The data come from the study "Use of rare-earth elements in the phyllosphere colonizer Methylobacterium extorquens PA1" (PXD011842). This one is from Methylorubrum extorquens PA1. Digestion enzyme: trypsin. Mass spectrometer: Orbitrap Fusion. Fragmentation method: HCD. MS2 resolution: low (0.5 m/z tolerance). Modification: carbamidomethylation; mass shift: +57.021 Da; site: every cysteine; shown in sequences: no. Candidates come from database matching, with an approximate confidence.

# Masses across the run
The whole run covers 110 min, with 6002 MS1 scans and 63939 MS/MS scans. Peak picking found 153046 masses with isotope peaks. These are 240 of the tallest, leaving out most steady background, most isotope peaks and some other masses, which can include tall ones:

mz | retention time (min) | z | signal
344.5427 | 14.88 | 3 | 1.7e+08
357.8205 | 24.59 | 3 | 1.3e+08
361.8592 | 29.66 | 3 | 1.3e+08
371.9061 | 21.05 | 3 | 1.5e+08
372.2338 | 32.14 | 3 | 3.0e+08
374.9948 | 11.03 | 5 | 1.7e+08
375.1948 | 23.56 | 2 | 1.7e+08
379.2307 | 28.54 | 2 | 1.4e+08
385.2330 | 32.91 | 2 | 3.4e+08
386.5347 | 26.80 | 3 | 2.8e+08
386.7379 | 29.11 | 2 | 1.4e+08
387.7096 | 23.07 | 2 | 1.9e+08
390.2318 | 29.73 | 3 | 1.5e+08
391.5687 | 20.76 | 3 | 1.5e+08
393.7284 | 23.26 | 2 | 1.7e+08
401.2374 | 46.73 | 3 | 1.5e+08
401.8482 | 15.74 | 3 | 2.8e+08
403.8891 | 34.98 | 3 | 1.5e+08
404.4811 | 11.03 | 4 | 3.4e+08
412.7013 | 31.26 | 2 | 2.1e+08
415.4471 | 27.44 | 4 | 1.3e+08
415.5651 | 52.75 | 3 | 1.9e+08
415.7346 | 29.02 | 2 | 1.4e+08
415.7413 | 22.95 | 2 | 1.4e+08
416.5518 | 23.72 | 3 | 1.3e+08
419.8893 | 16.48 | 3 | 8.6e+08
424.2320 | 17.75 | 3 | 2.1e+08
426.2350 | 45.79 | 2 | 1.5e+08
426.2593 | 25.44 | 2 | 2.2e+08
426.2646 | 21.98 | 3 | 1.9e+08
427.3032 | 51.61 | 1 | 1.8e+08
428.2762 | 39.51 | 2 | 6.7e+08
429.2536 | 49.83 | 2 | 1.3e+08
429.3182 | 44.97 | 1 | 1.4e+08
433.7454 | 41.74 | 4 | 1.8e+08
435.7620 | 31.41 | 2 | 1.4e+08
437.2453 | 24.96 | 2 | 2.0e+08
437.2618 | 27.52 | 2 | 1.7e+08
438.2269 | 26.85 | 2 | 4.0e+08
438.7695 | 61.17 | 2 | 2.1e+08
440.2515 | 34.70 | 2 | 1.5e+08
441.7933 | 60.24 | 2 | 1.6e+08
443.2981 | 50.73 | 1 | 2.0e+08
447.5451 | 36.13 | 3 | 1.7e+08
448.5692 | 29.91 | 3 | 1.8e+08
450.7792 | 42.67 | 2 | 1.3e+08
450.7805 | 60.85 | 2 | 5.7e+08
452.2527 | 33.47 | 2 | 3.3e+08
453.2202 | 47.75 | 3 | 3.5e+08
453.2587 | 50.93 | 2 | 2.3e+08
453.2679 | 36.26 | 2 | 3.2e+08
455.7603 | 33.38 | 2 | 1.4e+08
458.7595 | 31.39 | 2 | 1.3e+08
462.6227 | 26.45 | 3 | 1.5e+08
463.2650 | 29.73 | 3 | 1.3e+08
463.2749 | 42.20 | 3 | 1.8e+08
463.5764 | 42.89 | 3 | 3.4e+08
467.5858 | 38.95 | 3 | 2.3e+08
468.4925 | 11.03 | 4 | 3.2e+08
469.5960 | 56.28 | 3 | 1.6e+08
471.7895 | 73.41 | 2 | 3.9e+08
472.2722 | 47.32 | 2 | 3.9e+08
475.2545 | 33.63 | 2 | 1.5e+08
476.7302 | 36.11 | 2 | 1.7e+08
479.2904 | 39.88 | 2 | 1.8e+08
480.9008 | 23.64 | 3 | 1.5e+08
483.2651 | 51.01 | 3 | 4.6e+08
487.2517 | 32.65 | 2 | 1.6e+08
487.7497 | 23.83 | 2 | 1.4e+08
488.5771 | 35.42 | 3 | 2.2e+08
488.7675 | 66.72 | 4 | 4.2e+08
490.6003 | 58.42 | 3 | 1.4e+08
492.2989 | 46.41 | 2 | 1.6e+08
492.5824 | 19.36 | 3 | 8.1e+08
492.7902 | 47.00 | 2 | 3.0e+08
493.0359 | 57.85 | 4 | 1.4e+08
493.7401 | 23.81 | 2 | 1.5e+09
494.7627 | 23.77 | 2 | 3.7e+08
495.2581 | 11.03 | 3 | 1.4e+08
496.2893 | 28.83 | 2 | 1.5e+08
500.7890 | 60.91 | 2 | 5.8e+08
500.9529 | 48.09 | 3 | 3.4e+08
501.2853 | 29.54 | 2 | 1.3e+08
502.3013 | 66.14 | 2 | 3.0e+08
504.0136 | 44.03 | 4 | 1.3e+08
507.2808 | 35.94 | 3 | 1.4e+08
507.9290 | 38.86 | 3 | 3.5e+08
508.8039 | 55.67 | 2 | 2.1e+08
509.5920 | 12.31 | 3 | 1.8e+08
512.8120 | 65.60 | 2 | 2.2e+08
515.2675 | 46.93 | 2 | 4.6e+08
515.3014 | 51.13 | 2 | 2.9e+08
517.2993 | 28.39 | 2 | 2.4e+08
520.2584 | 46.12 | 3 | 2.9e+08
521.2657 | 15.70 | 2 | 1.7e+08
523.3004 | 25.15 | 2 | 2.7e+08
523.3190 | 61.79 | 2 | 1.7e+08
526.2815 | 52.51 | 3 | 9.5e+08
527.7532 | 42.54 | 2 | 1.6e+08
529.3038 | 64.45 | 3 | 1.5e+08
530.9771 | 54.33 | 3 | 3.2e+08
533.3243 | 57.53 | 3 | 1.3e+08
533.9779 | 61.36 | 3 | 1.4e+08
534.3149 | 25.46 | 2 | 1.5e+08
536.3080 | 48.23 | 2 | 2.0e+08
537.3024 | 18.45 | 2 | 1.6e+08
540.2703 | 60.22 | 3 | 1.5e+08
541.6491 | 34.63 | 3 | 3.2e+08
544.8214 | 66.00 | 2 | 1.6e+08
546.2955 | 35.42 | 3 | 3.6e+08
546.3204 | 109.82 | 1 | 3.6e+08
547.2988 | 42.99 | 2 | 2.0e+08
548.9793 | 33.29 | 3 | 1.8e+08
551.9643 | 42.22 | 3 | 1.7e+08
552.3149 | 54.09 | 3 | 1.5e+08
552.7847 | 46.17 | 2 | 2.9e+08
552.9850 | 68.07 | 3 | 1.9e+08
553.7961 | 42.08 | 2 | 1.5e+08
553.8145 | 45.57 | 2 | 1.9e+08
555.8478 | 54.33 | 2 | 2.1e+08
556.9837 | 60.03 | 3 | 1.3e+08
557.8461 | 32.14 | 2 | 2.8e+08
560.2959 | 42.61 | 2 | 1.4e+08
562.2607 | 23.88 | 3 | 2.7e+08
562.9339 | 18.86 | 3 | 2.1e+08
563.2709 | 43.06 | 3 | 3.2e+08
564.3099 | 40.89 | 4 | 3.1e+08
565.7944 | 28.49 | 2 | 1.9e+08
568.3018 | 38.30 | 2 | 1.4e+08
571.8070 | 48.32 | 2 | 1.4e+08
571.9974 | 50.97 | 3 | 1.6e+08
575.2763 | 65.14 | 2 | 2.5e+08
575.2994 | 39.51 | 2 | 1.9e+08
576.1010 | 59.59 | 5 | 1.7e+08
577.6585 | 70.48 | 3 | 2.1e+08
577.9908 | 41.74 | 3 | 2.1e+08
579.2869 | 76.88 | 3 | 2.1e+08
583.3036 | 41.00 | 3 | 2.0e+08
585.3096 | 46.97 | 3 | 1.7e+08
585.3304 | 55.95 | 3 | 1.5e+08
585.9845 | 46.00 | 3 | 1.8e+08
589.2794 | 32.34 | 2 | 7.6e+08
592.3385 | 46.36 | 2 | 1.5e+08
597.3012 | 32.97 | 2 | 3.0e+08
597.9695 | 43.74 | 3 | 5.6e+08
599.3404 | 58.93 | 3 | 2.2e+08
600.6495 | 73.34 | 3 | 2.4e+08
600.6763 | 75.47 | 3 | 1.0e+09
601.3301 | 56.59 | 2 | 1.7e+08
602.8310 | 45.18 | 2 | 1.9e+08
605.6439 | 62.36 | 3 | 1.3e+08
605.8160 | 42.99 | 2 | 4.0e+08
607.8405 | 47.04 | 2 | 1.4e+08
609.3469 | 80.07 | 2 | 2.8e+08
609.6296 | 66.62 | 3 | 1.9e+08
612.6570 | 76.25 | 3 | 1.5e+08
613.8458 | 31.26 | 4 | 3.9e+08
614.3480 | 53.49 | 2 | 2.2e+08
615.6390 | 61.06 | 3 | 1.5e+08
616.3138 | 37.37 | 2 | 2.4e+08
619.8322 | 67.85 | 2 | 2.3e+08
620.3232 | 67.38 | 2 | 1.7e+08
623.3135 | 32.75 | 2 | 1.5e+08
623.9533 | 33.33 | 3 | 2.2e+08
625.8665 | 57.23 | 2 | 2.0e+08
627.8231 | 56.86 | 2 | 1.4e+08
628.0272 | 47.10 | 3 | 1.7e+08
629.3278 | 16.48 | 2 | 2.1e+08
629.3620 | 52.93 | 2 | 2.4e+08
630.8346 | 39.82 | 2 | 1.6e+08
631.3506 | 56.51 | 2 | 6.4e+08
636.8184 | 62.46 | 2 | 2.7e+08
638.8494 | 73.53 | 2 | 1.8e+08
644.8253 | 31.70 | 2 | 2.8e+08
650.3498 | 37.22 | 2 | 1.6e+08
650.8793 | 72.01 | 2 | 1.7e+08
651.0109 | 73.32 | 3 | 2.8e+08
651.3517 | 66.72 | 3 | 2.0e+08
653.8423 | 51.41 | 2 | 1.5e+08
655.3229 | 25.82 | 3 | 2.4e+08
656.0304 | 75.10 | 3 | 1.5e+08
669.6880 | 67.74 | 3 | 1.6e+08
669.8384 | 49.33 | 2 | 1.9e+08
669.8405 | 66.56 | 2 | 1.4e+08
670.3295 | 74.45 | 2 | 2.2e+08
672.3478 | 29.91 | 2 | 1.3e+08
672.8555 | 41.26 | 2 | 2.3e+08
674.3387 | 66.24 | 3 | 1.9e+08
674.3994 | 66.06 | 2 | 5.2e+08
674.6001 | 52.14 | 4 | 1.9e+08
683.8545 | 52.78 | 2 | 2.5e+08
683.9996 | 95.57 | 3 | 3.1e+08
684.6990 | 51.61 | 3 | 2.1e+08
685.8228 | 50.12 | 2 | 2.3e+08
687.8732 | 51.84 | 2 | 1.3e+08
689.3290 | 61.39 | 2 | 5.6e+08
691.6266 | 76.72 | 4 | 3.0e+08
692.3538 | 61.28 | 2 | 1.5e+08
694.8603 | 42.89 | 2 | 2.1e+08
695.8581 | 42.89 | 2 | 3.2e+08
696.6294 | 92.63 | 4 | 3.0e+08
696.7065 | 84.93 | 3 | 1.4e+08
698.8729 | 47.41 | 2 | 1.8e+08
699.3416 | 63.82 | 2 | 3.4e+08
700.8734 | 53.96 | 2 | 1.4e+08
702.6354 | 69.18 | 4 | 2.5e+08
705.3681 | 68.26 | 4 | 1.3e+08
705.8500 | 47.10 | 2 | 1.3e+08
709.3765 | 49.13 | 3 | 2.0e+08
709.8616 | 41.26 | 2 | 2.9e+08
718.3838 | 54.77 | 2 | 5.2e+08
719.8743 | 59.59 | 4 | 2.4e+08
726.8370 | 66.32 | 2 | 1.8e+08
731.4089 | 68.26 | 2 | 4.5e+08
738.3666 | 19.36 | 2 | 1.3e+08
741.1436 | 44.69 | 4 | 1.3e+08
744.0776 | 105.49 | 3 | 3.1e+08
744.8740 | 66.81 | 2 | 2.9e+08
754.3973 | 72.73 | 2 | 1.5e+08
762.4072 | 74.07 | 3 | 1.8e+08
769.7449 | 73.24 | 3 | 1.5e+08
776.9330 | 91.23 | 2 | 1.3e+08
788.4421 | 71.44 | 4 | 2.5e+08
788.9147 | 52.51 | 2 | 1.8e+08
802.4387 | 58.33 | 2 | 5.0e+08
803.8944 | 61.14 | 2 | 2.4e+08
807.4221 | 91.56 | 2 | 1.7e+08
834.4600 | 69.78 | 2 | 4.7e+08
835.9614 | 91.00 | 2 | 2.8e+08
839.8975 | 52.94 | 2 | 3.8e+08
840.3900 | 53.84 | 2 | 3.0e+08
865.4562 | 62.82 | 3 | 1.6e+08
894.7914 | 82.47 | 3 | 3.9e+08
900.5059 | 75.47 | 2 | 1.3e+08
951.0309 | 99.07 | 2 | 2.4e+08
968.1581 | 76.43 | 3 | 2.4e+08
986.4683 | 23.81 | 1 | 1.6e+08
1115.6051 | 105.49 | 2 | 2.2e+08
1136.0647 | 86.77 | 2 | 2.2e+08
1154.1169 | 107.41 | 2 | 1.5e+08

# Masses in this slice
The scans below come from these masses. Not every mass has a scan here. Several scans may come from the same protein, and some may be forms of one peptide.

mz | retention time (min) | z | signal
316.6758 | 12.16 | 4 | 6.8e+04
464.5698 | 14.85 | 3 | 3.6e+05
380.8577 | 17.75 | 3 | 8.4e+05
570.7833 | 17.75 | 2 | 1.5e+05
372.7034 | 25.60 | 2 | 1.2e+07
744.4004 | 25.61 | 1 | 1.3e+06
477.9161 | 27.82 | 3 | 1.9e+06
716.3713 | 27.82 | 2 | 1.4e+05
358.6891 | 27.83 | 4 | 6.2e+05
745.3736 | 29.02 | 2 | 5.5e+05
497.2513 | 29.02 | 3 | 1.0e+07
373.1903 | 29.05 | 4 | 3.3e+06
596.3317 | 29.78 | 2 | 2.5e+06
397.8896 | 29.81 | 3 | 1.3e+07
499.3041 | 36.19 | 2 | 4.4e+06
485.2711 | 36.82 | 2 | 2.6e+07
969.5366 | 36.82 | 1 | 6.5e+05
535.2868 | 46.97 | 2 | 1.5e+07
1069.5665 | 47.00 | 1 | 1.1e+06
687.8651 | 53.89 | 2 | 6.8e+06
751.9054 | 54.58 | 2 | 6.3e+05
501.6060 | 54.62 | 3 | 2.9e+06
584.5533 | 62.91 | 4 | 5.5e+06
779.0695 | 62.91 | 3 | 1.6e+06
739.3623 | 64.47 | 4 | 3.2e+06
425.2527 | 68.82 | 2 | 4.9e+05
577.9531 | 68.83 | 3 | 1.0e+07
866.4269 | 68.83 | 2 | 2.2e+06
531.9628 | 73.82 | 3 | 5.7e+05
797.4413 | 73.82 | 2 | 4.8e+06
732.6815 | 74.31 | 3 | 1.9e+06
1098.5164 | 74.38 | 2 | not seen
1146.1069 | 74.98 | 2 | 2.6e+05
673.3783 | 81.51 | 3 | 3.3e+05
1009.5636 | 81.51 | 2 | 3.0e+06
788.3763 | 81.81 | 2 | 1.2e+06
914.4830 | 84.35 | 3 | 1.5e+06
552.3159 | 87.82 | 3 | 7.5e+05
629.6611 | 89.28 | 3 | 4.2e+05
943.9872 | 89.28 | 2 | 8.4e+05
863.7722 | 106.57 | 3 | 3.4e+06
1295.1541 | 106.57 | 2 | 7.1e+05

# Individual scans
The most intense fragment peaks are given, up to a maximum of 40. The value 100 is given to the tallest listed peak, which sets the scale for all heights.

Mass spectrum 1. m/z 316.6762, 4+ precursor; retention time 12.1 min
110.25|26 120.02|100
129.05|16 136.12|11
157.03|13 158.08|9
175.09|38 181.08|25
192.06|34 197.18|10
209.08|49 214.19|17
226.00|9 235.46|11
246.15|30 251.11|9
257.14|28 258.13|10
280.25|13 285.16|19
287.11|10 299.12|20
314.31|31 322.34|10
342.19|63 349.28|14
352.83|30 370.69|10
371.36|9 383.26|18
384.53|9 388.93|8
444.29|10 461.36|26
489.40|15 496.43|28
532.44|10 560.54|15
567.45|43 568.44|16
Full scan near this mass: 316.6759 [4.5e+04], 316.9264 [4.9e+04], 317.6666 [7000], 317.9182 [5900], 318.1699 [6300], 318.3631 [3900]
Fragment annotation:
175.09: y1+ +R
246.15: y2+ +A
383.26: y3+ +H
496.43: y4+ +L
567.45: y5+ +A
352.83: y6++ +H
214.19: b2+ +RG
285.16: b3+ +A
342.19: b4+ +G
489.40: b5+ +F
560.54: b6+ +A
349.28: b7++ +H
197.18: b2-NH3+
257.14: a3+ or b8+++
110.25: imm H
120.02: imm F
568.44: y5+ isotope
Candidate peptides:
1. RGAGFAHALHAR	0.99
From: Bestrophin family protein (KEC54_01750, A0AAX3WIB4, Methylorubrum extorquens)

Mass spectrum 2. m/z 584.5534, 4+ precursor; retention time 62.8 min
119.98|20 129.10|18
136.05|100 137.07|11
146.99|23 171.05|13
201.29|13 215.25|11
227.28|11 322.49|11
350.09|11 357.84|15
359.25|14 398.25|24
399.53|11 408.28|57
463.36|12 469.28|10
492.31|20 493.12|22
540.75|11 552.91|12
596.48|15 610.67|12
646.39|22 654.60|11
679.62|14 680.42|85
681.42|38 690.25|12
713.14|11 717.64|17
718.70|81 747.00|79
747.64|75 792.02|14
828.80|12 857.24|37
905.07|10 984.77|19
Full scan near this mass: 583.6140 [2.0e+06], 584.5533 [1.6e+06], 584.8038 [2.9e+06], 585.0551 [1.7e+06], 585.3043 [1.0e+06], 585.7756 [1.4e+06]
Fragment annotation:
146.99: y1+ +K
359.25: y3+ +LV
984.77: y9+
646.39: y11++ +CF
690.25: y12++ +S
718.70: y13++ +G
747.00: y14++ +G
828.80: y15++ +Y
552.91: y15+++
857.24: y16++ +G
398.25: b3+ +FLH
469.28: b4+ +A
680.42: b7+ +GPG
129.10: y1-H2O+
136.05: imm Y
681.42: b7+ isotope
Candidate peptides:
1. FLHAGPGYGGSCFPKDTLALVK	0.99
From: UDP-glucose 6-dehydrogenase (BK022_24125, A0A1S1P0E5, Methylorubrum extorquens)

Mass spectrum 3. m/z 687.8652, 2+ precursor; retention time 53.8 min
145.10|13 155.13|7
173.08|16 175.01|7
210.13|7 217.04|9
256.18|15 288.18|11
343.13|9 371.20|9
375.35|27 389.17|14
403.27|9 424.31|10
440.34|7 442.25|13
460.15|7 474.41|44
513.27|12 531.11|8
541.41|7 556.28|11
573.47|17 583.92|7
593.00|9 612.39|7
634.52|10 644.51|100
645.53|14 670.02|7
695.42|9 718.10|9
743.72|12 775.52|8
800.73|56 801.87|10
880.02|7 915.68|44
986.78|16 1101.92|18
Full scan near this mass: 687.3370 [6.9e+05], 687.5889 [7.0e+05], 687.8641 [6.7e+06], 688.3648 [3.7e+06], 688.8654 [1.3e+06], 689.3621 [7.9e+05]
Fragment annotation:
175.01: y1+ +R
288.18: y2+ +L
375.35: y3+ +S
474.41: y4+ +V
573.47: y5+ +V
644.51: y6+ +A
743.72: y7+ +V
800.73: y8+ +G
915.68: y9+ +D
986.78: y10+ +A
1101.92: y11+ +D
173.08: b2+ +AT
389.17: b4+ +TD
460.15: b5+ +A
593.00: y12-H2O++
155.13: b2-H2O+
256.18: b3-H2O+
371.20: b4-H2O+
442.25: b5-H2O+
145.10: a2+
645.53: y6+ isotope
801.87: y8+ isotope
Candidate peptides:
1. ATTDADGVAVVSLR	0.99
From: Putative ABC-type Co2+ transport system, periplasmic component (Mchl_1473, B7KRY6, Methylorubrum extorquens)

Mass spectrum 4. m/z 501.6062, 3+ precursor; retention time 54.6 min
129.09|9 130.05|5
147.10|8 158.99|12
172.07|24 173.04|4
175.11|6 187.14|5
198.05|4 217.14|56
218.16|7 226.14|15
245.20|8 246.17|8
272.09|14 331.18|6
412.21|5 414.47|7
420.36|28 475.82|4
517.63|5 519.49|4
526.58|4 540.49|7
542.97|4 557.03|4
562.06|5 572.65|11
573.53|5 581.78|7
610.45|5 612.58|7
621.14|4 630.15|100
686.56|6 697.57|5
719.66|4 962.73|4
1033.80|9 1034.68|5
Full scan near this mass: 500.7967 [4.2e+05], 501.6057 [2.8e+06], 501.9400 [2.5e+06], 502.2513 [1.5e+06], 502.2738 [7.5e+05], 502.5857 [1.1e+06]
Fragment annotation:
147.10: y1+ +K
519.49: y4+ +WSV
962.73: y8+
1033.80: y9+ +A
517.63: y9++
630.15: y11++ +PQ
420.36: y11+++
686.56: y12++ +L
245.20: b2+ +ML
172.07: b3++ +P
129.09: y1-H2O+
217.14: a2+
572.65: y10-H2O++ or y10-NH3++
158.99: imm W
1034.68: y9+ isotope
Candidate peptides:
1. MLPQADKSLWSVK	0.99
From: Putative ABC-type Co2+ transport system, periplasmic component (Mchl_1473, B7KRY6, Methylorubrum extorquens)

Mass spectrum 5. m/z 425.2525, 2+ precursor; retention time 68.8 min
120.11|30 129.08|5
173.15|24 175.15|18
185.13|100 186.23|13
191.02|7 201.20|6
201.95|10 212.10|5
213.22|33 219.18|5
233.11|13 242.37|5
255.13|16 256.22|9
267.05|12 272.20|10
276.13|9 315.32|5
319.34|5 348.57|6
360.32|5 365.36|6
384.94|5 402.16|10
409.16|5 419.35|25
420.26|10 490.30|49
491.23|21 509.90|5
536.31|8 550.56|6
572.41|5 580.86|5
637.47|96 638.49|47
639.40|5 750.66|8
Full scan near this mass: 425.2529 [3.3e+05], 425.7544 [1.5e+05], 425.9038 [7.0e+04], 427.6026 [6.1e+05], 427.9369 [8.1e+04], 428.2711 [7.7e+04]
Fragment annotation:
175.15: y1+ +R
272.20: y2+ +P
419.35: y3+ +F
490.30: y4+ +A
637.47: y5+ +F
319.34: y5++
213.22: b2+ +VL
360.32: b3+ +F
255.13: y2-NH3+
185.13: a2+
120.11: imm F
491.23: y4+ isotope
638.49: y5+ isotope
Candidate peptides:
1. VLFAFPR	0.99
From: Glycosyltransferase (KEC54_12130, A0AAX3WNF6, Methylorubrum extorquens)

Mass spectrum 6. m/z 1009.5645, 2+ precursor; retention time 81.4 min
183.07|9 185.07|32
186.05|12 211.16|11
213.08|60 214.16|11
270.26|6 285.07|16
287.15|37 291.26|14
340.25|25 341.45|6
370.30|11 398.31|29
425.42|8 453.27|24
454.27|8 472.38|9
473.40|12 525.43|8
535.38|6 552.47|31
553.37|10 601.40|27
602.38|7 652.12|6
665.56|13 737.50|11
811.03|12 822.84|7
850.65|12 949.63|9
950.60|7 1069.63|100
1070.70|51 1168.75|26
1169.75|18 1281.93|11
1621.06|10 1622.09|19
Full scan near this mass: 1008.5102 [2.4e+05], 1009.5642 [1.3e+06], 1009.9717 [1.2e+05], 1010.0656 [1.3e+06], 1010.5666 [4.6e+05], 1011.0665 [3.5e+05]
Fragment annotation:
291.26: y3+ +SGK
601.40: y7+
1069.63: y11+
535.38: y11++
1168.75: y12+ +V
1281.93: y13+ +I
1621.06: y16+ +PLE
811.03: y16++
213.08: b2+ +IV
270.26: b3+ +G
398.31: b4+ +Q
737.50: b7+ +PLE
850.65: b8+ +I
949.63: b9+ +V
185.07: a2+
370.30: a4+
602.38: y7+ isotope
1070.70: y11+ isotope
1169.75: y12+ isotope
Candidate peptides:
1. IVGQPLEIVPLEEPAAASGK	0.90
From: Putative ABC-type Co2+ transport system, periplasmic component (Mchl_1473, B7KRY6, Methylorubrum extorquens)

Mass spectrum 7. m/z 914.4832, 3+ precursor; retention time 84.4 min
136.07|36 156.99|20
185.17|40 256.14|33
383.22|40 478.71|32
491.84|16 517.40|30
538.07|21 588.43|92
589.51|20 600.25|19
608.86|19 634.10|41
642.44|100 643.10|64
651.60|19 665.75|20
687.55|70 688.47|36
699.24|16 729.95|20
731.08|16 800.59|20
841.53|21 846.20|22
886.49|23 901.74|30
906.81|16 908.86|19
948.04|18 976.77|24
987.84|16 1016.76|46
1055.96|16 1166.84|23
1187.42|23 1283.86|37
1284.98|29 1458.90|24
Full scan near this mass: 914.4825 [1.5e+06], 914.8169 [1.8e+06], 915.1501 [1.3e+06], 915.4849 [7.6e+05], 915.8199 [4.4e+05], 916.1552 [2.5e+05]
Fragment annotation:
517.40: y4+
588.43: y5+ +A
687.55: y6+ +V
800.59: y7+ +L
901.74: y8+ +T
1016.76: y9+ +D
1283.86: y12+ +PGL
642.44: y12++
1187.42: y21++
185.17: b2+ +IA
478.71: b9++
1166.84: b11+ +PI
665.75: b12++ +Y
1458.90: b13+ +E
729.95: b13++
908.86: p-H2O+++
136.07: imm Y
589.51: y5+ isotope
688.47: y6+ isotope
1284.98: y12+ isotope
Candidate peptides:
1. IAALNEGRMPIYEPGLDTLVAENVR	0.99
From: a variant or close relative of UDP-glucose 6-dehydrogenase (BK022_24125, A0A1S1P0E5, Methylorubrum extorquens)

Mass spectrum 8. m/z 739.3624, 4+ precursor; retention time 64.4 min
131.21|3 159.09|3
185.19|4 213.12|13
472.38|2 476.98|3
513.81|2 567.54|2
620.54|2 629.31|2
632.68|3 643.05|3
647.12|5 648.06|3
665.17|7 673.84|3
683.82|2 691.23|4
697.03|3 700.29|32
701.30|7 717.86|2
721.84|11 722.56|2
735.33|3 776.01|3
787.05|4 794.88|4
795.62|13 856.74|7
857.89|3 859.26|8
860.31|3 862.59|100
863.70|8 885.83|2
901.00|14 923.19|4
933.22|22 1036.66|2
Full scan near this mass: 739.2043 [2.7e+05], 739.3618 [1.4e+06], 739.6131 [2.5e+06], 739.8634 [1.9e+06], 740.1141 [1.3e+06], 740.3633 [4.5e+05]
Fragment annotation: nothing assigned
Candidate peptides: no reliable match

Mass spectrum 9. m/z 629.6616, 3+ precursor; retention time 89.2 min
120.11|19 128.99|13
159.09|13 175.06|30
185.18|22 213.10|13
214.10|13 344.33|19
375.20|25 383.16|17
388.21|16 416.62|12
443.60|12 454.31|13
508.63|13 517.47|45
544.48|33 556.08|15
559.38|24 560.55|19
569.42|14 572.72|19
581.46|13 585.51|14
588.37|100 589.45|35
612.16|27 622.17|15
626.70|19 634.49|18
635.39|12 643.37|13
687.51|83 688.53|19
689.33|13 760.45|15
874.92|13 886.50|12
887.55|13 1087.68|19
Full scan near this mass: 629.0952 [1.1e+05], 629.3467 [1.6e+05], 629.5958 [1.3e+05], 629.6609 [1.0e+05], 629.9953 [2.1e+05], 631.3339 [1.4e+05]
Fragment annotation:
175.06: y1+ +R
388.21: y3+ +NV
517.47: y4+ +E
588.37: y5+ +A
687.51: y6+ +V
344.33: y6++
634.49: b5+
1087.68: b10+
544.48: b10++
760.45: a7+
589.45: y5+ isotope
688.53: y6+ isotope
Candidate peptides:
1. MPIYEPGLDALVAENVR	0.90
From: UDP-glucose 6-dehydrogenase (BK022_24125, A0A1S1P0E5, Methylorubrum extorquens)

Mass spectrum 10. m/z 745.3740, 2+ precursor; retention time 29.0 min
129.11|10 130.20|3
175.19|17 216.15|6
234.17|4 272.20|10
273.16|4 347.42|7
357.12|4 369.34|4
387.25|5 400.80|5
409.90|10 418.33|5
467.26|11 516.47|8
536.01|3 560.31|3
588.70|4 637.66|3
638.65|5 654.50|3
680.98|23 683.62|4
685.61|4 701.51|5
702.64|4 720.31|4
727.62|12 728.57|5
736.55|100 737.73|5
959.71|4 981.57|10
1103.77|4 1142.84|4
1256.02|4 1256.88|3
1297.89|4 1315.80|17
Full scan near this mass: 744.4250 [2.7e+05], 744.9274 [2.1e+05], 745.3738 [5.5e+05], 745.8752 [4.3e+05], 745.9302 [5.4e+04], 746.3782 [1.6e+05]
Fragment annotation:
175.19: y1+ +R
387.25: y3+ +PD
409.90: y6++ +FKR
467.26: y7++ +D
680.98: y12++
1103.77: b10+
1315.80: b12+ +PD
272.20: y2-H2O+
369.34: y3-H2O+
400.80: y6-H2O++
736.55: p-H2O++
Candidate peptides:
1. EGAAIDDFKRPDR	0.90
From: UDP-glucose 6-dehydrogenase (BK022_24125, A0A1S1P0E5, Methylorubrum extorquens)

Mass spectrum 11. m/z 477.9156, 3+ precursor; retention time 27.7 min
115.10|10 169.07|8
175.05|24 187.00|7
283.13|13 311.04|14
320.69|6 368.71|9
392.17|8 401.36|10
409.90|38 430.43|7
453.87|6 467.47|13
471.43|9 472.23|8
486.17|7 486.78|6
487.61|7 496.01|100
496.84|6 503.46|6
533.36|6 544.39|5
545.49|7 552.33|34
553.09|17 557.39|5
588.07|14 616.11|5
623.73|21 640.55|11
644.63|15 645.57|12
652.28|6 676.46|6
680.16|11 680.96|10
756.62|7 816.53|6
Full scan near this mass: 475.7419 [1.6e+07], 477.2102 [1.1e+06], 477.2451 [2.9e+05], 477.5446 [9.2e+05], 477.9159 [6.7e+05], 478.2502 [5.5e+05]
Fragment annotation:
175.05: y1+ +R
409.90: y6++
467.47: y7++ +D
496.01: y8++ +G
552.33: y9++ +I
368.71: y9+++
588.07: y10++ +A
623.73: y11++ +A
187.00: b2+ +EG
486.78: y8-H2O++
169.07: b2-H2O+
311.04: b4-H2O+
Candidate peptides:
1. EGAAIGDFKRPDR	0.99
From: a variant or close relative of UDP-glucose 6-dehydrogenase (BK022_24125, A0A1S1P0E5, Methylorubrum extorquens)

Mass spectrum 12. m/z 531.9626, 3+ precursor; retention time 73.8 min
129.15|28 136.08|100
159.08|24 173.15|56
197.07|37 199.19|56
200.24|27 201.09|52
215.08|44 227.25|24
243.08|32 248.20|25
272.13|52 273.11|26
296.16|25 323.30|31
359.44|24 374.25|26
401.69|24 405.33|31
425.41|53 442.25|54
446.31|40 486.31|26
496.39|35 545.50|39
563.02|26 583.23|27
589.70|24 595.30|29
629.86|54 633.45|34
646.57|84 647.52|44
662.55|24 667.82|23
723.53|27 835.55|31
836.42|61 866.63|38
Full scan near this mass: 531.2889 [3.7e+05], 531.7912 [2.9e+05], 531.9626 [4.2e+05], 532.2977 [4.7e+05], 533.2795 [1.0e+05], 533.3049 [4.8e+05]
Fragment annotation:
248.20: y2+ +TK
446.31: y4+ +VV
545.50: y5+ +V
646.57: y6+ +T
405.33: y7++ +Y
866.63: y8+ +G
129.15: y1-H2O+
496.39: b5-H2O+
486.31: a5+
136.08: imm Y
647.52: y6+ isotope
Candidate peptides:
1. EIAEALTGYTVVVTK	0.99
From: UDP-glucose 6-dehydrogenase (BK022_24125, A0A1S1P0E5, Methylorubrum extorquens)

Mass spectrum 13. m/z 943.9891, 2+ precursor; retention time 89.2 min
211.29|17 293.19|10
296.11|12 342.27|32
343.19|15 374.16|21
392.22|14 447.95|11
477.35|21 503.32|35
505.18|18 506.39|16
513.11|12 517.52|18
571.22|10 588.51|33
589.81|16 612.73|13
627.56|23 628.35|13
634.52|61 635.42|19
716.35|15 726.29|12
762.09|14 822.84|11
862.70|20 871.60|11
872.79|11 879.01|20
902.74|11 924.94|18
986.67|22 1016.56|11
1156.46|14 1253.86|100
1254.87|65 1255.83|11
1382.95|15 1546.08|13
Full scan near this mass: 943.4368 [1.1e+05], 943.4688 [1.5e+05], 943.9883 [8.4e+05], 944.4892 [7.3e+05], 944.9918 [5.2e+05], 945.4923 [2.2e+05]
The same neutral mass as scan 9, at another charge and at about the same time. Shared peaks include scan 9's b5+, y4+ and y5+.
Fragment annotation:
517.52: y4+
588.51: y5+ +A
871.60: y8+ +ALV
986.67: y9+ +D
1253.86: y12+ +PGL
627.56: y12++
1382.95: y13+ +E
1546.08: y14+ +Y
342.27: b3+ +MPI
505.18: b4+ +Y
634.52: b5+ +E
1016.56: b9+
211.29: b2-H2O+
477.35: a4+
635.42: b5+ isotope
1254.87: y12+ isotope
Candidate peptides:
1. MPIYEPGLDALVAENVR	0.99
From: UDP-glucose 6-dehydrogenase (BK022_24125, A0A1S1P0E5, Methylorubrum extorquens)

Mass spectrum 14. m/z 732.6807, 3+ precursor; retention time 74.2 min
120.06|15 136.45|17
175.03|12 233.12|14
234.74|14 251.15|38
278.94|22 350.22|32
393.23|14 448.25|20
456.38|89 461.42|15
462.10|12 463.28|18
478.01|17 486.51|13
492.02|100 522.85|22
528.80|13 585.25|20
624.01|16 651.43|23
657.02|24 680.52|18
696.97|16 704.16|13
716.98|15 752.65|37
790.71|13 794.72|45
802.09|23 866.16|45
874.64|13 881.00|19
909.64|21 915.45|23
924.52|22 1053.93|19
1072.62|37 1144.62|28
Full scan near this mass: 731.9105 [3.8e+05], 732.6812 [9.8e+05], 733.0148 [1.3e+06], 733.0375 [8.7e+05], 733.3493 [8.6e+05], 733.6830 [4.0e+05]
Fragment annotation:
680.52: y5+
794.72: y6+ +N
909.64: y7+ +D
1072.62: y8+ +Y
716.98: y12++
651.43: b7+
456.38: b9++ +LF
492.02: b10++ +A
Candidate peptides:
1. AAHQGDALFAAAYDNGYWVR	0.99
From: Putative ABC-type Co2+ transport system, periplasmic component (Mchl_1473, B7KRY6, Methylorubrum extorquens)

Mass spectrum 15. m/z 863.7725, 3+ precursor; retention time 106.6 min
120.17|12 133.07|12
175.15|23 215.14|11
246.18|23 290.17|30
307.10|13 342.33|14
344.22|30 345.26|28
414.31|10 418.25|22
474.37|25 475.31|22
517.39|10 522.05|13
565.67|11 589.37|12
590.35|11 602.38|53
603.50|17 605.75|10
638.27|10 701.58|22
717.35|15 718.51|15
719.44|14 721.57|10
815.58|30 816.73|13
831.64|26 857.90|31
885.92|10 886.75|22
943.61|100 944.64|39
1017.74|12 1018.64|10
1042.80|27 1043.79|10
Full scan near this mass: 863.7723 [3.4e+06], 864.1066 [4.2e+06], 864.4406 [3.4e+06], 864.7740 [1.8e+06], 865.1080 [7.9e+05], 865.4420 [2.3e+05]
Fragment annotation:
175.15: y1+ +R
246.18: y2+ +A
474.37: y4+ +EV
602.38: y5+ +Q
701.58: y6+ +V
815.58: y7+ +N
886.75: y8+ +A
943.61: y9+ +G
1042.80: y10+ +V
522.05: y10++
215.14: b2+ +IT
589.37: b5+ +FIN
831.64: b7+ +EI
1017.74: b9+ +AD
721.57: y13-H2O++
344.22: b3-H2O+
857.90: p-H2O+++
120.17: imm F
603.50: y5+ isotope
816.73: y7+ isotope
944.64: y9+ isotope
1043.79: y10+ isotope
Candidate peptides:
1. ITFINEIADLCEQVGANVQEVAR	0.99
From: UDP-glucose 6-dehydrogenase (BK022_24125, A0A1S1P0E5, Methylorubrum extorquens)

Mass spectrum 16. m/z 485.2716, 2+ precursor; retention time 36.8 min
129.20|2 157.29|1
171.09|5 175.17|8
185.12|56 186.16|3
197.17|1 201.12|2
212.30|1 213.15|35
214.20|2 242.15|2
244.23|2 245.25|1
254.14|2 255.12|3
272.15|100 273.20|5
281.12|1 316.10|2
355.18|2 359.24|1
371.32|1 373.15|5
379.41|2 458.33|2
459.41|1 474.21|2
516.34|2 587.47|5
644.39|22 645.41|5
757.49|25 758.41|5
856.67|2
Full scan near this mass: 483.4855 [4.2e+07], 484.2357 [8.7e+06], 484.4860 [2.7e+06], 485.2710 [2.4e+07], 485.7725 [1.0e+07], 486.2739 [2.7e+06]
Fragment annotation:
175.17: y1+ +R
272.15: y2+ +P
516.34: y4+ +ED
587.47: y5+ +A
644.39: y6+ +G
757.49: y7+ +I
379.41: y7++
213.15: b2+ +IV
255.12: y2-NH3+
185.12: a2+
645.41: y6+ isotope
758.41: y7+ isotope
Candidate peptides:
1. IVIGAEDPR	0.99
From: UDP-glucose 6-dehydrogenase (BK022_24125, A0A1S1P0E5, Methylorubrum extorquens)

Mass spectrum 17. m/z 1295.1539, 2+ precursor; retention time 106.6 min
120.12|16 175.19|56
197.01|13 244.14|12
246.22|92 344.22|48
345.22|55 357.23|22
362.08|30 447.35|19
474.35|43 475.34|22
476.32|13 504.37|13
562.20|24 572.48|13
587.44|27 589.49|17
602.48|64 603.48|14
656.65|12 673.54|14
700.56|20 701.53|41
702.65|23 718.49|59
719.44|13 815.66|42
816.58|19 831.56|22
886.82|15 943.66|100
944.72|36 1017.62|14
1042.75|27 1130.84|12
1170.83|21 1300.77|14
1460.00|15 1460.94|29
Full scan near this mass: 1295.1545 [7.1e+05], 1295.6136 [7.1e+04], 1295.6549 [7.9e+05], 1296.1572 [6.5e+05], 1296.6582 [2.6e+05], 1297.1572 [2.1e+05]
Same neutral mass as scan 15, in a different charge state and at about the same time. Shared peaks include scan 15's y2+, y4+, y5+, y6+, y7+, y8+, y9+ and y10+.
Fragment annotation:
175.19: y1+ +R
246.22: y2+ +A
345.22: y3+ +V
474.35: y4+ +E
602.48: y5+ +Q
701.53: y6+ +V
815.66: y7+ +N
886.82: y8+ +A
943.66: y9+ +G
1042.75: y10+ +V
1170.83: y11+ +Q
1460.00: y13+ +CE
362.08: b3+ +ITF
589.49: b5+ +IN
718.49: b6+ +E
831.56: b7+ +I
1017.62: b9+ +AD
1130.84: b10+ +L
344.22: b3-H2O+
572.48: b5-NH3+
700.56: b6-H2O+
447.35: a4+
120.12: imm F
603.48: y5+ isotope
702.65: y6+ isotope
719.44: b6+ isotope
816.58: y7+ isotope
944.72: y9+ isotope
Candidate peptides:
1. ITFINEIADLCEQVGANVQEVAR	0.99
From: UDP-glucose 6-dehydrogenase (BK022_24125, A0A1S1P0E5, Methylorubrum extorquens)

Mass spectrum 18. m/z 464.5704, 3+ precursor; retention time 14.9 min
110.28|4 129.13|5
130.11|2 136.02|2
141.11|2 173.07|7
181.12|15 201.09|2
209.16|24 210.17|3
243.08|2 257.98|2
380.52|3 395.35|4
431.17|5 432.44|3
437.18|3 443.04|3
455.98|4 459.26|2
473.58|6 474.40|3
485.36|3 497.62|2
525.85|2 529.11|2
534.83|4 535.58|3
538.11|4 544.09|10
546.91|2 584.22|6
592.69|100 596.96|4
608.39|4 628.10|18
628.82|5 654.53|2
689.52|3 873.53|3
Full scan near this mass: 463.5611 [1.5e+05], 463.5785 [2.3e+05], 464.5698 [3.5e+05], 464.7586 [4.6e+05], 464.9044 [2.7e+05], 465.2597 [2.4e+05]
Fragment annotation:
485.36: y4+
544.09: y10++
592.69: y11++ +P
628.10: y12++ +A
209.16: b2+ +HA
608.39: b6+
181.12: a2+
Candidate peptides:
1. HAPCAALGEGRRP	0.90
From: DNA-3-methyladenine glycosylase I (KEC54_24090, A0AAX3WDK5, Methylorubrum extorquens)

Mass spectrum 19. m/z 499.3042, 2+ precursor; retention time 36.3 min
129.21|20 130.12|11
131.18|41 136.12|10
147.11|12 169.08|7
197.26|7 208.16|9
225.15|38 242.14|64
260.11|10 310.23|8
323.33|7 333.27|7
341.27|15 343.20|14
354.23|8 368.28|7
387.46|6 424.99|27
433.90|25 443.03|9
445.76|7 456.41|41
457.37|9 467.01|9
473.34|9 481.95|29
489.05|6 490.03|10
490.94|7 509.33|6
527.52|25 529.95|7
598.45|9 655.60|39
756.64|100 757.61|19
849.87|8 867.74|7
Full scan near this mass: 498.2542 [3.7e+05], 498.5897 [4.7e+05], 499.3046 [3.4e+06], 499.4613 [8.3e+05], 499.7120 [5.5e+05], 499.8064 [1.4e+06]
Fragment annotation:
147.11: y1+ +K
260.11: y2+ +L
456.41: y4+ +PV
527.52: y5+ +A
598.45: y6+ +A
655.60: y7+ +G
756.64: y8+ +T
443.03: y9++ +Q
242.14: b2+ +LQ
343.20: b3+ +T
129.21: y1-H2O+
341.27: y3-H2O+
509.33: y5-H2O+
867.74: y9-NH3+
433.90: y9-H2O++
225.15: b2-NH3+
457.37: y4+ isotope
757.61: y8+ isotope
Candidate peptides:
1. LQTGAAPVLK	0.99
From: a variant or close relative of Putative ABC-type Co2+ transport system, periplasmic component (Mchl_1473, B7KRY6, Methylorubrum extorquens)

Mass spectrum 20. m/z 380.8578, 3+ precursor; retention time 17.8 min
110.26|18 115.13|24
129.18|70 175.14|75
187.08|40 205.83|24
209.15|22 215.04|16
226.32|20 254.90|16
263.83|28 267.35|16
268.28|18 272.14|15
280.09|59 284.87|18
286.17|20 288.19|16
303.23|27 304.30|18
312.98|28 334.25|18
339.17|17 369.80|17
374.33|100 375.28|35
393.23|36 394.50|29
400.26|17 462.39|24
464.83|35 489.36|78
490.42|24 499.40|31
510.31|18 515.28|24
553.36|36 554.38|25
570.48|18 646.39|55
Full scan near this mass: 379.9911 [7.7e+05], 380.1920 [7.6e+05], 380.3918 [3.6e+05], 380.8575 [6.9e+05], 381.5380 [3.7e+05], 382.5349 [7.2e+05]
Fragment annotation:
175.14: y1+ +R
303.23: y2+ +Q
374.33: y3+ +A
489.36: y4+ +D
280.09: b3+ +AAH
393.23: b4+ +L
553.36: b5+ +C
268.28: b5-H2O++
115.13: a2+
110.26: imm H
375.28: y3+ isotope
490.42: y4+ isotope
Candidate peptides:
1. AAHLCVDAQR	0.99
From: Cysteine hydrolase (KEC54_07940, A0AAX3WM43, Methylorubrum extorquens)

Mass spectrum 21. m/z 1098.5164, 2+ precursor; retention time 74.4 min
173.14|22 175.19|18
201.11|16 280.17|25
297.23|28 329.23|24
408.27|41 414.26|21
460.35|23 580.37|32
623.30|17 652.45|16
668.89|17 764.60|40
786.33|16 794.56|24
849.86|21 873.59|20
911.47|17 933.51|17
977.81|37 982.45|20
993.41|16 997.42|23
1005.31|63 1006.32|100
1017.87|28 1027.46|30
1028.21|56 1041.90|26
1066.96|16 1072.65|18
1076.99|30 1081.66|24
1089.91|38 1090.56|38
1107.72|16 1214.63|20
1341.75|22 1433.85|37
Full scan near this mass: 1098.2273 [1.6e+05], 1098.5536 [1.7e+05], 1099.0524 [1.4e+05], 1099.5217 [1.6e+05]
Fragment annotation:
175.19: y1+ +R
460.35: y3+ +WV
794.56: y6+ +NGY
1072.65: y8+ +YD
1214.63: y10+ +AA
1027.46: y18++
280.17: b3+ +AAH
408.27: b4+ +Q
580.37: b6+ +GD
764.60: b8+ +AL
911.47: b9+ +F
982.45: b10+ +A
623.30: y4+ or a7+
1089.91: p-H2O++
Candidate peptides:
1. AAHQGDALFAAAYDNGYWVR	0.99
From: Putative ABC-type Co2+ transport system, periplasmic component (Mchl_1473, B7KRY6, Methylorubrum extorquens)

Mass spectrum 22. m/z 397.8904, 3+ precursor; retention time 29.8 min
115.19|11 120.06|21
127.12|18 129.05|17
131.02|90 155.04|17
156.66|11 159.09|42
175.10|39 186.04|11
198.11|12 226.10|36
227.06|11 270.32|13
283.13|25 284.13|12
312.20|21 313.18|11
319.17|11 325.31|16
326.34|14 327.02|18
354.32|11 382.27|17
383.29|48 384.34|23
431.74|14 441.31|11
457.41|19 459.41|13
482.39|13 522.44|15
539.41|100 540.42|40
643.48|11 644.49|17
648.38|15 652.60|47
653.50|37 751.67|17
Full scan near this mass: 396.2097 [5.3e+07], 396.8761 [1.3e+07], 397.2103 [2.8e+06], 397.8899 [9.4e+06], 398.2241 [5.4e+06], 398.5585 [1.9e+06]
Fragment annotation:
175.10: y1+ +R
312.20: y2+ +H
156.66: y2++
383.29: y3+ +A
482.39: y4+ +V
539.41: y5+ +G
652.60: y6+ +L
327.02: y6++
751.67: y7+ +V
159.09: b2+ +SA
441.31: b5+ +GPQ
198.11: b3-H2O+
131.02: a2+
522.44: y5-NH3+ or b6-H2O+
Candidate peptides:
1. SAGPQVLGVAHR	0.99
From: Putative ABC-type Co2+ transport system, periplasmic component (Mchl_1473, B7KRY6, Methylorubrum extorquens)

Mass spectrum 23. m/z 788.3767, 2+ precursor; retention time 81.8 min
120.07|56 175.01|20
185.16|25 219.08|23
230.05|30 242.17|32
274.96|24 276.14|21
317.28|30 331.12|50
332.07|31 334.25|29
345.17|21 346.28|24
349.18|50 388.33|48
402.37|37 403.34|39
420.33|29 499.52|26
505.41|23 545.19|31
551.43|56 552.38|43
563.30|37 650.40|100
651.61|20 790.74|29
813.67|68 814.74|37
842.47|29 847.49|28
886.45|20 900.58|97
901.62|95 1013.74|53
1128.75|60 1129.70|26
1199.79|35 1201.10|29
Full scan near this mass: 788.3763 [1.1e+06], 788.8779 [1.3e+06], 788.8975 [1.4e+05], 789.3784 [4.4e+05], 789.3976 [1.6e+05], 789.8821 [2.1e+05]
Fragment annotation:
175.01: y1+ +R
317.28: y3+ +AA
388.33: y4+ +A
551.43: y5+ +Y
650.40: y6+ +V
813.67: y7+ +Y
900.58: y8+ +S
1013.74: y9+ +L
1128.75: y10+ +D
1199.79: y11+ +A
230.05: b3+ +GDG
563.30: b6+ +FAD
545.19: b6-H2O+
420.33: a5+
120.07: imm F
814.74: y7+ isotope
1129.70: y10+ isotope
Candidate peptides:
1. GDGFADLSYVYAAAR	0.99
From: UDP-glucose 6-dehydrogenase (BK022_24125, A0A1S1P0E5, Methylorubrum extorquens)

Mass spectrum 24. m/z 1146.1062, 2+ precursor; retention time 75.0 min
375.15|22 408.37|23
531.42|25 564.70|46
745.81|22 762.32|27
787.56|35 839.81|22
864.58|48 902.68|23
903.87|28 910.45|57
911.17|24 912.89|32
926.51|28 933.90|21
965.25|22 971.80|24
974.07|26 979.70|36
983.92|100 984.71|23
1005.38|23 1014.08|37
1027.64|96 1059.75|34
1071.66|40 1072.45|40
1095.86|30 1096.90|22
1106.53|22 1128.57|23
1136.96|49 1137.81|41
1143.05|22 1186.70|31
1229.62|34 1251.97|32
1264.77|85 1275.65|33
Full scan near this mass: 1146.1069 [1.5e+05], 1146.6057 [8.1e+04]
Fragment annotation:
408.37: y3+ +NFK
564.70: y5+ +GV
1136.96: y11+
1264.77: y13+ +GA
912.89: b8+
1027.64: b9+ +D
933.90: y9-NH3+ or b19-H2O++
Candidate peptides:
1. VLFEGRPLDGASVVATDGVNFK	0.90
From: Putative ABC-type Co2+ transport system, periplasmic component (Mchl_1473, B7KRY6, Methylorubrum extorquens)

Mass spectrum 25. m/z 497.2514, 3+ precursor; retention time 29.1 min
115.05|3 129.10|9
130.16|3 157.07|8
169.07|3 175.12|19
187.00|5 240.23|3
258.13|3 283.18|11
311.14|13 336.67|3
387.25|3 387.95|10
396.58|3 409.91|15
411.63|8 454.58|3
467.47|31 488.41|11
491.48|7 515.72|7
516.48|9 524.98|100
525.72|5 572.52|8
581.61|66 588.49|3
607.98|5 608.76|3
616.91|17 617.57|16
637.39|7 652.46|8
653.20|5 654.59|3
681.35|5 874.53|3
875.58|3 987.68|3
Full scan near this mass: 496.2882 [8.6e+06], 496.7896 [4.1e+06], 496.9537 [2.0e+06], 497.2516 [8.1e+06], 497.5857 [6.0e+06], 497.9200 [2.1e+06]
The same neutral mass as scan 10, at another charge and at about the same time. The peaks in common include scan 10's y1+, y3+, y6++ and y7++.
Fragment annotation:
175.12: y1+ +R
387.25: y3+ +PD
409.91: y6++ +FKR
467.47: y7++ +D
524.98: y8++ +D
581.61: y9++ +I
387.95: y9+++
616.91: y10++ +A
411.63: y10+++
652.46: y11++ +A
187.00: b2+ +EG
258.13: b3+ +A
157.07: y1-H2O+
515.72: y8-H2O++
607.98: y10-H2O++
169.07: b2-H2O+
240.23: b3-H2O+
311.14: b4-H2O+
491.48: p-H2O+++
Candidate peptides:
1. EGAAIDDFKRPDR	0.99
From: UDP-glucose 6-dehydrogenase (BK022_24125, A0A1S1P0E5, Methylorubrum extorquens)

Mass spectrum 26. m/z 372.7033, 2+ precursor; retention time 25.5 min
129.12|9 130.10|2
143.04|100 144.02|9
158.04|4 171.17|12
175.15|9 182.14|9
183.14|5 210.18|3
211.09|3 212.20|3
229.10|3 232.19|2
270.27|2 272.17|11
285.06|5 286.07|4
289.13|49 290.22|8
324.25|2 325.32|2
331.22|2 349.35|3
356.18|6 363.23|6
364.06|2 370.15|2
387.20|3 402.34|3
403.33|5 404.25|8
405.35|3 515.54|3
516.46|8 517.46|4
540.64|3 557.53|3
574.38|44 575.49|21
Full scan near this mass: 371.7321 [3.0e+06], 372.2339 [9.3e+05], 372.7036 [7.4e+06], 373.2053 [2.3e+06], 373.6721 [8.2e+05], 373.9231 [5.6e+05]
Fragment annotation:
175.15: y1+ +R
289.13: y2+ +N
404.25: y3+ +D
574.38: y5+ +GL
171.17: b2+ +GI
272.17: y2-NH3+
387.20: y3-NH3+
210.18: b3-H2O+
143.04: a2+
405.35: y3+ isotope
575.49: y5+ isotope
Candidate peptides:
1. GIGLDNR	0.95
From: UDP-glucose 6-dehydrogenase (BK022_24125, A0A1S1P0E5, Methylorubrum extorquens)

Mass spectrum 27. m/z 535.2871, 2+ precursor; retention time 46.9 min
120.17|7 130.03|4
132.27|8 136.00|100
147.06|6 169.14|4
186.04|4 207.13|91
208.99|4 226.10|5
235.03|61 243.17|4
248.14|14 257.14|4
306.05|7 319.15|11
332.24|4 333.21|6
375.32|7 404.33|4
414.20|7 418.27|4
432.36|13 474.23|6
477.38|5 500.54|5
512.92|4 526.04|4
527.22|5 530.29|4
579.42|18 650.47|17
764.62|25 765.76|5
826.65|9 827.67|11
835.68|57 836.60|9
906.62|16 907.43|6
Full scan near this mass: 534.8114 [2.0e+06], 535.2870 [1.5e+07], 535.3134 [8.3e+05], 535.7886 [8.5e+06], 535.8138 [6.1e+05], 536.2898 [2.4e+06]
Fragment annotation:
147.06: y1+ +K
248.14: y2+ +T
319.15: y3+ +A
432.36: y4+ +L
579.42: y5+ +F
650.47: y6+ +A
764.62: y7+ +N
835.68: y8+ +A
418.27: y8++
906.62: y9+ +A
235.03: b2+ +YA
306.05: b3+ +A
130.03: y1-NH3+
414.20: y4-H2O+
474.23: b5-NH3+
207.13: a2+
120.17: imm F
765.76: y7+ isotope
836.60: y8+ isotope
907.43: y9+ isotope
Candidate peptides:
1. YAANAFLATK	0.99
From: UDP-glucose 6-dehydrogenase (BK022_24125, A0A1S1P0E5, Methylorubrum extorquens)

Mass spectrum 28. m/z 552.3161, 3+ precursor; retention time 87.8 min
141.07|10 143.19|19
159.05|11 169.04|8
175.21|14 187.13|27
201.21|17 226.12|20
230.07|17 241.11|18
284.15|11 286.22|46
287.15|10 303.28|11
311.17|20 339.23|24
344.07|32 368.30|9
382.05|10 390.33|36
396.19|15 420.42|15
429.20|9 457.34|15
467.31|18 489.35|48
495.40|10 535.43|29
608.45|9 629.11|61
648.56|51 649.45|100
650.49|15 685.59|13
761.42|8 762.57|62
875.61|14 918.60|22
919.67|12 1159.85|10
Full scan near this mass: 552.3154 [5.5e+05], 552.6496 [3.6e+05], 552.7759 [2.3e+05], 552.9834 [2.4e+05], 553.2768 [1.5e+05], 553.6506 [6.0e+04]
Fragment annotation: nothing assigned
Candidate peptides: no confident match

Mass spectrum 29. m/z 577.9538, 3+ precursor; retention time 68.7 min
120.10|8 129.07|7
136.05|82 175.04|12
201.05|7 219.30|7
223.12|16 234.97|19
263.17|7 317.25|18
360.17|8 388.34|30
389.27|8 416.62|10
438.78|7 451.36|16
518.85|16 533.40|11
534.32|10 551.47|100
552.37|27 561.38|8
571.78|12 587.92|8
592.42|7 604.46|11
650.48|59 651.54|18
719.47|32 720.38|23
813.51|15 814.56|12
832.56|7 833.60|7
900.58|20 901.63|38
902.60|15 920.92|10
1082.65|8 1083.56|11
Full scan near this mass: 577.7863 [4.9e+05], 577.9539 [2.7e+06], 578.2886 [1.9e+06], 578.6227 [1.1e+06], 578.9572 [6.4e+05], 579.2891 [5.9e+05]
Compared with scan 23, this peptide measures about 156.10 Da heavier. The peaks in common include that scan's y3+, y4+, y5+, y6+, y7+ and y8+. Moved by the same mass: that scan's b6+ to 719.47 (b7+ here).
Fragment annotation:
317.25: y3+ +AAR
388.34: y4+ +A
551.47: y5+ +Y
650.48: y6+ +V
813.51: y7+ +Y
900.58: y8+ +S
604.46: b6+
719.47: b7+ +D
360.17: b7++
832.56: b8+ +L
416.62: b8++
1082.65: b10+ +SY
533.40: b5+ or y5-H2O+
120.10: imm F
136.05: imm Y
389.27: y4+ isotope
552.37: y5+ isotope
651.54: y6+ isotope
Candidate peptides:
1. RGDGFADLSYVYAAAR	0.99
From: UDP-glucose 6-dehydrogenase (BK022_24125, A0A1S1P0E5, Methylorubrum extorquens)

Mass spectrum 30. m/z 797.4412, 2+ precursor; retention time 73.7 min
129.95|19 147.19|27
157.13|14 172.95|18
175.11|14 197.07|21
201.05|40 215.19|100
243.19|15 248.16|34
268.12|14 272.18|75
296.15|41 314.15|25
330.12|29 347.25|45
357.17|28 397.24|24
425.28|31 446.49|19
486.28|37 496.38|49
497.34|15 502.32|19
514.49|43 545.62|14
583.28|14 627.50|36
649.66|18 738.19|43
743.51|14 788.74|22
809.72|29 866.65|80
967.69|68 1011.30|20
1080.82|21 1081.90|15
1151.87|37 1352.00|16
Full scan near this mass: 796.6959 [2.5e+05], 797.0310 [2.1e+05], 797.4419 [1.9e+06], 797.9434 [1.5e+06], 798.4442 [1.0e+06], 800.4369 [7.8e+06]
Same neutral mass as scan 12, in a different charge state and at about the same time. Shared peaks include that scan's y2+, y4+, y5+ and y8+.
Fragment annotation:
147.19: y1+ +K
248.16: y2+ +T
347.25: y3+ +V
446.49: y4+ +V
545.62: y5+ +V
809.72: y7+ +YT
866.65: y8+ +G
967.69: y9+ +T
1080.82: y10+ +L
1151.87: y11+ +A
1352.00: y13+ +AE
243.19: b2+ +EI
314.15: b3+ +A
514.49: b5+ +EA
627.50: b6+ +L
296.15: b3-H2O+
425.28: b4-H2O+
496.38: b5-H2O+
215.19: a2+
788.74: p-H2O++
497.34: b5-H2O+ isotope
1081.90: y10+ isotope
Candidate peptides:
1. EIAEALTGYTVVVTK	0.99
From: UDP-glucose 6-dehydrogenase (BK022_24125, A0A1S1P0E5, Methylorubrum extorquens)

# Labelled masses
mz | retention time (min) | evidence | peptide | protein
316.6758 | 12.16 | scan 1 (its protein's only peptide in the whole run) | RGAGFAHALHAR | Bestrophin family protein (A0AAX3WIB4) (rests on one peptide)
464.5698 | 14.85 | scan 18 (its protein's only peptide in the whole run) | HAPCAALGEGRRP | DNA-3-methyladenine glycosylase I (A0AAX3WDK5) (rests on one peptide)
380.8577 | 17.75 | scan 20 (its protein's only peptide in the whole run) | AAHLCVDAQR | Cysteine hydrolase (A0AAX3WM43) (rests on one peptide)
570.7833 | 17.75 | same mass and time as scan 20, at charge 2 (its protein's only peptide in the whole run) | AAHLCVDAQR | Cysteine hydrolase (A0AAX3WM43) (rests on one peptide)
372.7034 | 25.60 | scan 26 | GIGLDNR | UDP-glucose 6-dehydrogenase (A0A1S1P0E5)
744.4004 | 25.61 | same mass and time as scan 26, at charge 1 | GIGLDNR | UDP-glucose 6-dehydrogenase (A0A1S1P0E5)
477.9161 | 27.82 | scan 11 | EGAAIGDFKRPDR | a variant or close relative of UDP-glucose 6-dehydrogenase (A0A1S1P0E5)
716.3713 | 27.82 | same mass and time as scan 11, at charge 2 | EGAAIGDFKRPDR | a variant or close relative of UDP-glucose 6-dehydrogenase (A0A1S1P0E5)
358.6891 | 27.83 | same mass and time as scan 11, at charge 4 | EGAAIGDFKRPDR | a variant or close relative of UDP-glucose 6-dehydrogenase (A0A1S1P0E5)
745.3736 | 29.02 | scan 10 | EGAAIDDFKRPDR | UDP-glucose 6-dehydrogenase (A0A1S1P0E5)
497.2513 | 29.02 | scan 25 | EGAAIDDFKRPDR | UDP-glucose 6-dehydrogenase (A0A1S1P0E5)
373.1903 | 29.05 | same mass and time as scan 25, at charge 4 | EGAAIDDFKRPDR | UDP-glucose 6-dehydrogenase (A0A1S1P0E5)
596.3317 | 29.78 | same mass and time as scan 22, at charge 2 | SAGPQVLGVAHR | Putative ABC-type Co2+ transport system, periplasmic component (B7KRY6)
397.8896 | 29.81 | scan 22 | SAGPQVLGVAHR | Putative ABC-type Co2+ transport system, periplasmic component (B7KRY6)
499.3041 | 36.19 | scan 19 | LQTGAAPVLK | a variant or close relative of Putative ABC-type Co2+ transport system, periplasmic component (B7KRY6)
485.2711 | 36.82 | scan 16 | IVIGAEDPR | UDP-glucose 6-dehydrogenase (A0A1S1P0E5)
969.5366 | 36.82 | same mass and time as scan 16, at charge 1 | IVIGAEDPR | UDP-glucose 6-dehydrogenase (A0A1S1P0E5)
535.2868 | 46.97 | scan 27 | YAANAFLATK | UDP-glucose 6-dehydrogenase (A0A1S1P0E5)
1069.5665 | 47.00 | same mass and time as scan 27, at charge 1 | YAANAFLATK | UDP-glucose 6-dehydrogenase (A0A1S1P0E5)
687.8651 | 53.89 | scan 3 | ATTDADGVAVVSLR | Putative ABC-type Co2+ transport system, periplasmic component (B7KRY6)
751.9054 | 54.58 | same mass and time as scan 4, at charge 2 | MLPQADKSLWSVK | Putative ABC-type Co2+ transport system, periplasmic component (B7KRY6)
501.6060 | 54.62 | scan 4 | MLPQADKSLWSVK | Putative ABC-type Co2+ transport system, periplasmic component (B7KRY6)
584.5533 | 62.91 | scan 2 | FLHAGPGYGGSCFPKDTLALVK | UDP-glucose 6-dehydrogenase (A0A1S1P0E5)
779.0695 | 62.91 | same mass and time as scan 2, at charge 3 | FLHAGPGYGGSCFPKDTLALVK | UDP-glucose 6-dehydrogenase (A0A1S1P0E5)
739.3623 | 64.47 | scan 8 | unknown | -
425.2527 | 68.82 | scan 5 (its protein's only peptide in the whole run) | VLFAFPR | Glycosyltransferase (A0AAX3WNF6) (rests on one peptide)
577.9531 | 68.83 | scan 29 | RGDGFADLSYVYAAAR | UDP-glucose 6-dehydrogenase (A0A1S1P0E5)
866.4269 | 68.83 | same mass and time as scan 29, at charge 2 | RGDGFADLSYVYAAAR | UDP-glucose 6-dehydrogenase (A0A1S1P0E5)
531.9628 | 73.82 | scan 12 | EIAEALTGYTVVVTK | UDP-glucose 6-dehydrogenase (A0A1S1P0E5)
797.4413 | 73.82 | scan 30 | EIAEALTGYTVVVTK | UDP-glucose 6-dehydrogenase (A0A1S1P0E5)
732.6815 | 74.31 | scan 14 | AAHQGDALFAAAYDNGYWVR | Putative ABC-type Co2+ transport system, periplasmic component (B7KRY6)
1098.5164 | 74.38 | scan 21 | AAHQGDALFAAAYDNGYWVR | Putative ABC-type Co2+ transport system, periplasmic component (B7KRY6)
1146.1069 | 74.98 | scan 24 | VLFEGRPLDGASVVATDGVNFK | Putative ABC-type Co2+ transport system, periplasmic component (B7KRY6)
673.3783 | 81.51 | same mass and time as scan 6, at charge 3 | IVGQPLEIVPLEEPAAASGK | Putative ABC-type Co2+ transport system, periplasmic component (B7KRY6)
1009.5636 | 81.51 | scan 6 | IVGQPLEIVPLEEPAAASGK | Putative ABC-type Co2+ transport system, periplasmic component (B7KRY6)
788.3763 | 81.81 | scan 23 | GDGFADLSYVYAAAR | UDP-glucose 6-dehydrogenase (A0A1S1P0E5)
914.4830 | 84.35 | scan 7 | IAALNEGRMPIYEPGLDTLVAENVR | a variant or close relative of UDP-glucose 6-dehydrogenase (A0A1S1P0E5)
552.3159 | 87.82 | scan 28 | unknown | -
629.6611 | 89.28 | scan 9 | MPIYEPGLDALVAENVR | UDP-glucose 6-dehydrogenase (A0A1S1P0E5)
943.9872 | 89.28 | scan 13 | MPIYEPGLDALVAENVR | UDP-glucose 6-dehydrogenase (A0A1S1P0E5)
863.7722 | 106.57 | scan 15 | ITFINEIADLCEQVGANVQEVAR | UDP-glucose 6-dehydrogenase (A0A1S1P0E5)
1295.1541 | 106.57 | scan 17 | ITFINEIADLCEQVGANVQEVAR | UDP-glucose 6-dehydrogenase (A0A1S1P0E5)

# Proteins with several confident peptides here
- Scans 2, 7, 9, 10, 11, 12, 13, 15, 16, 17, 23, 25, 26, 27, 29 and 30: 12 peptides of UDP-glucose 6-dehydrogenase (BK022_24125, A0A1S1P0E5, Methylorubrum extorquens) or of its close relatives.
- Scans 3, 4, 6, 14, 19, 21, 22 and 24: 7 peptides of Putative ABC-type Co2+ transport system, periplasmic component (Mchl_1473, B7KRY6, Methylorubrum extorquens) or of its close relatives.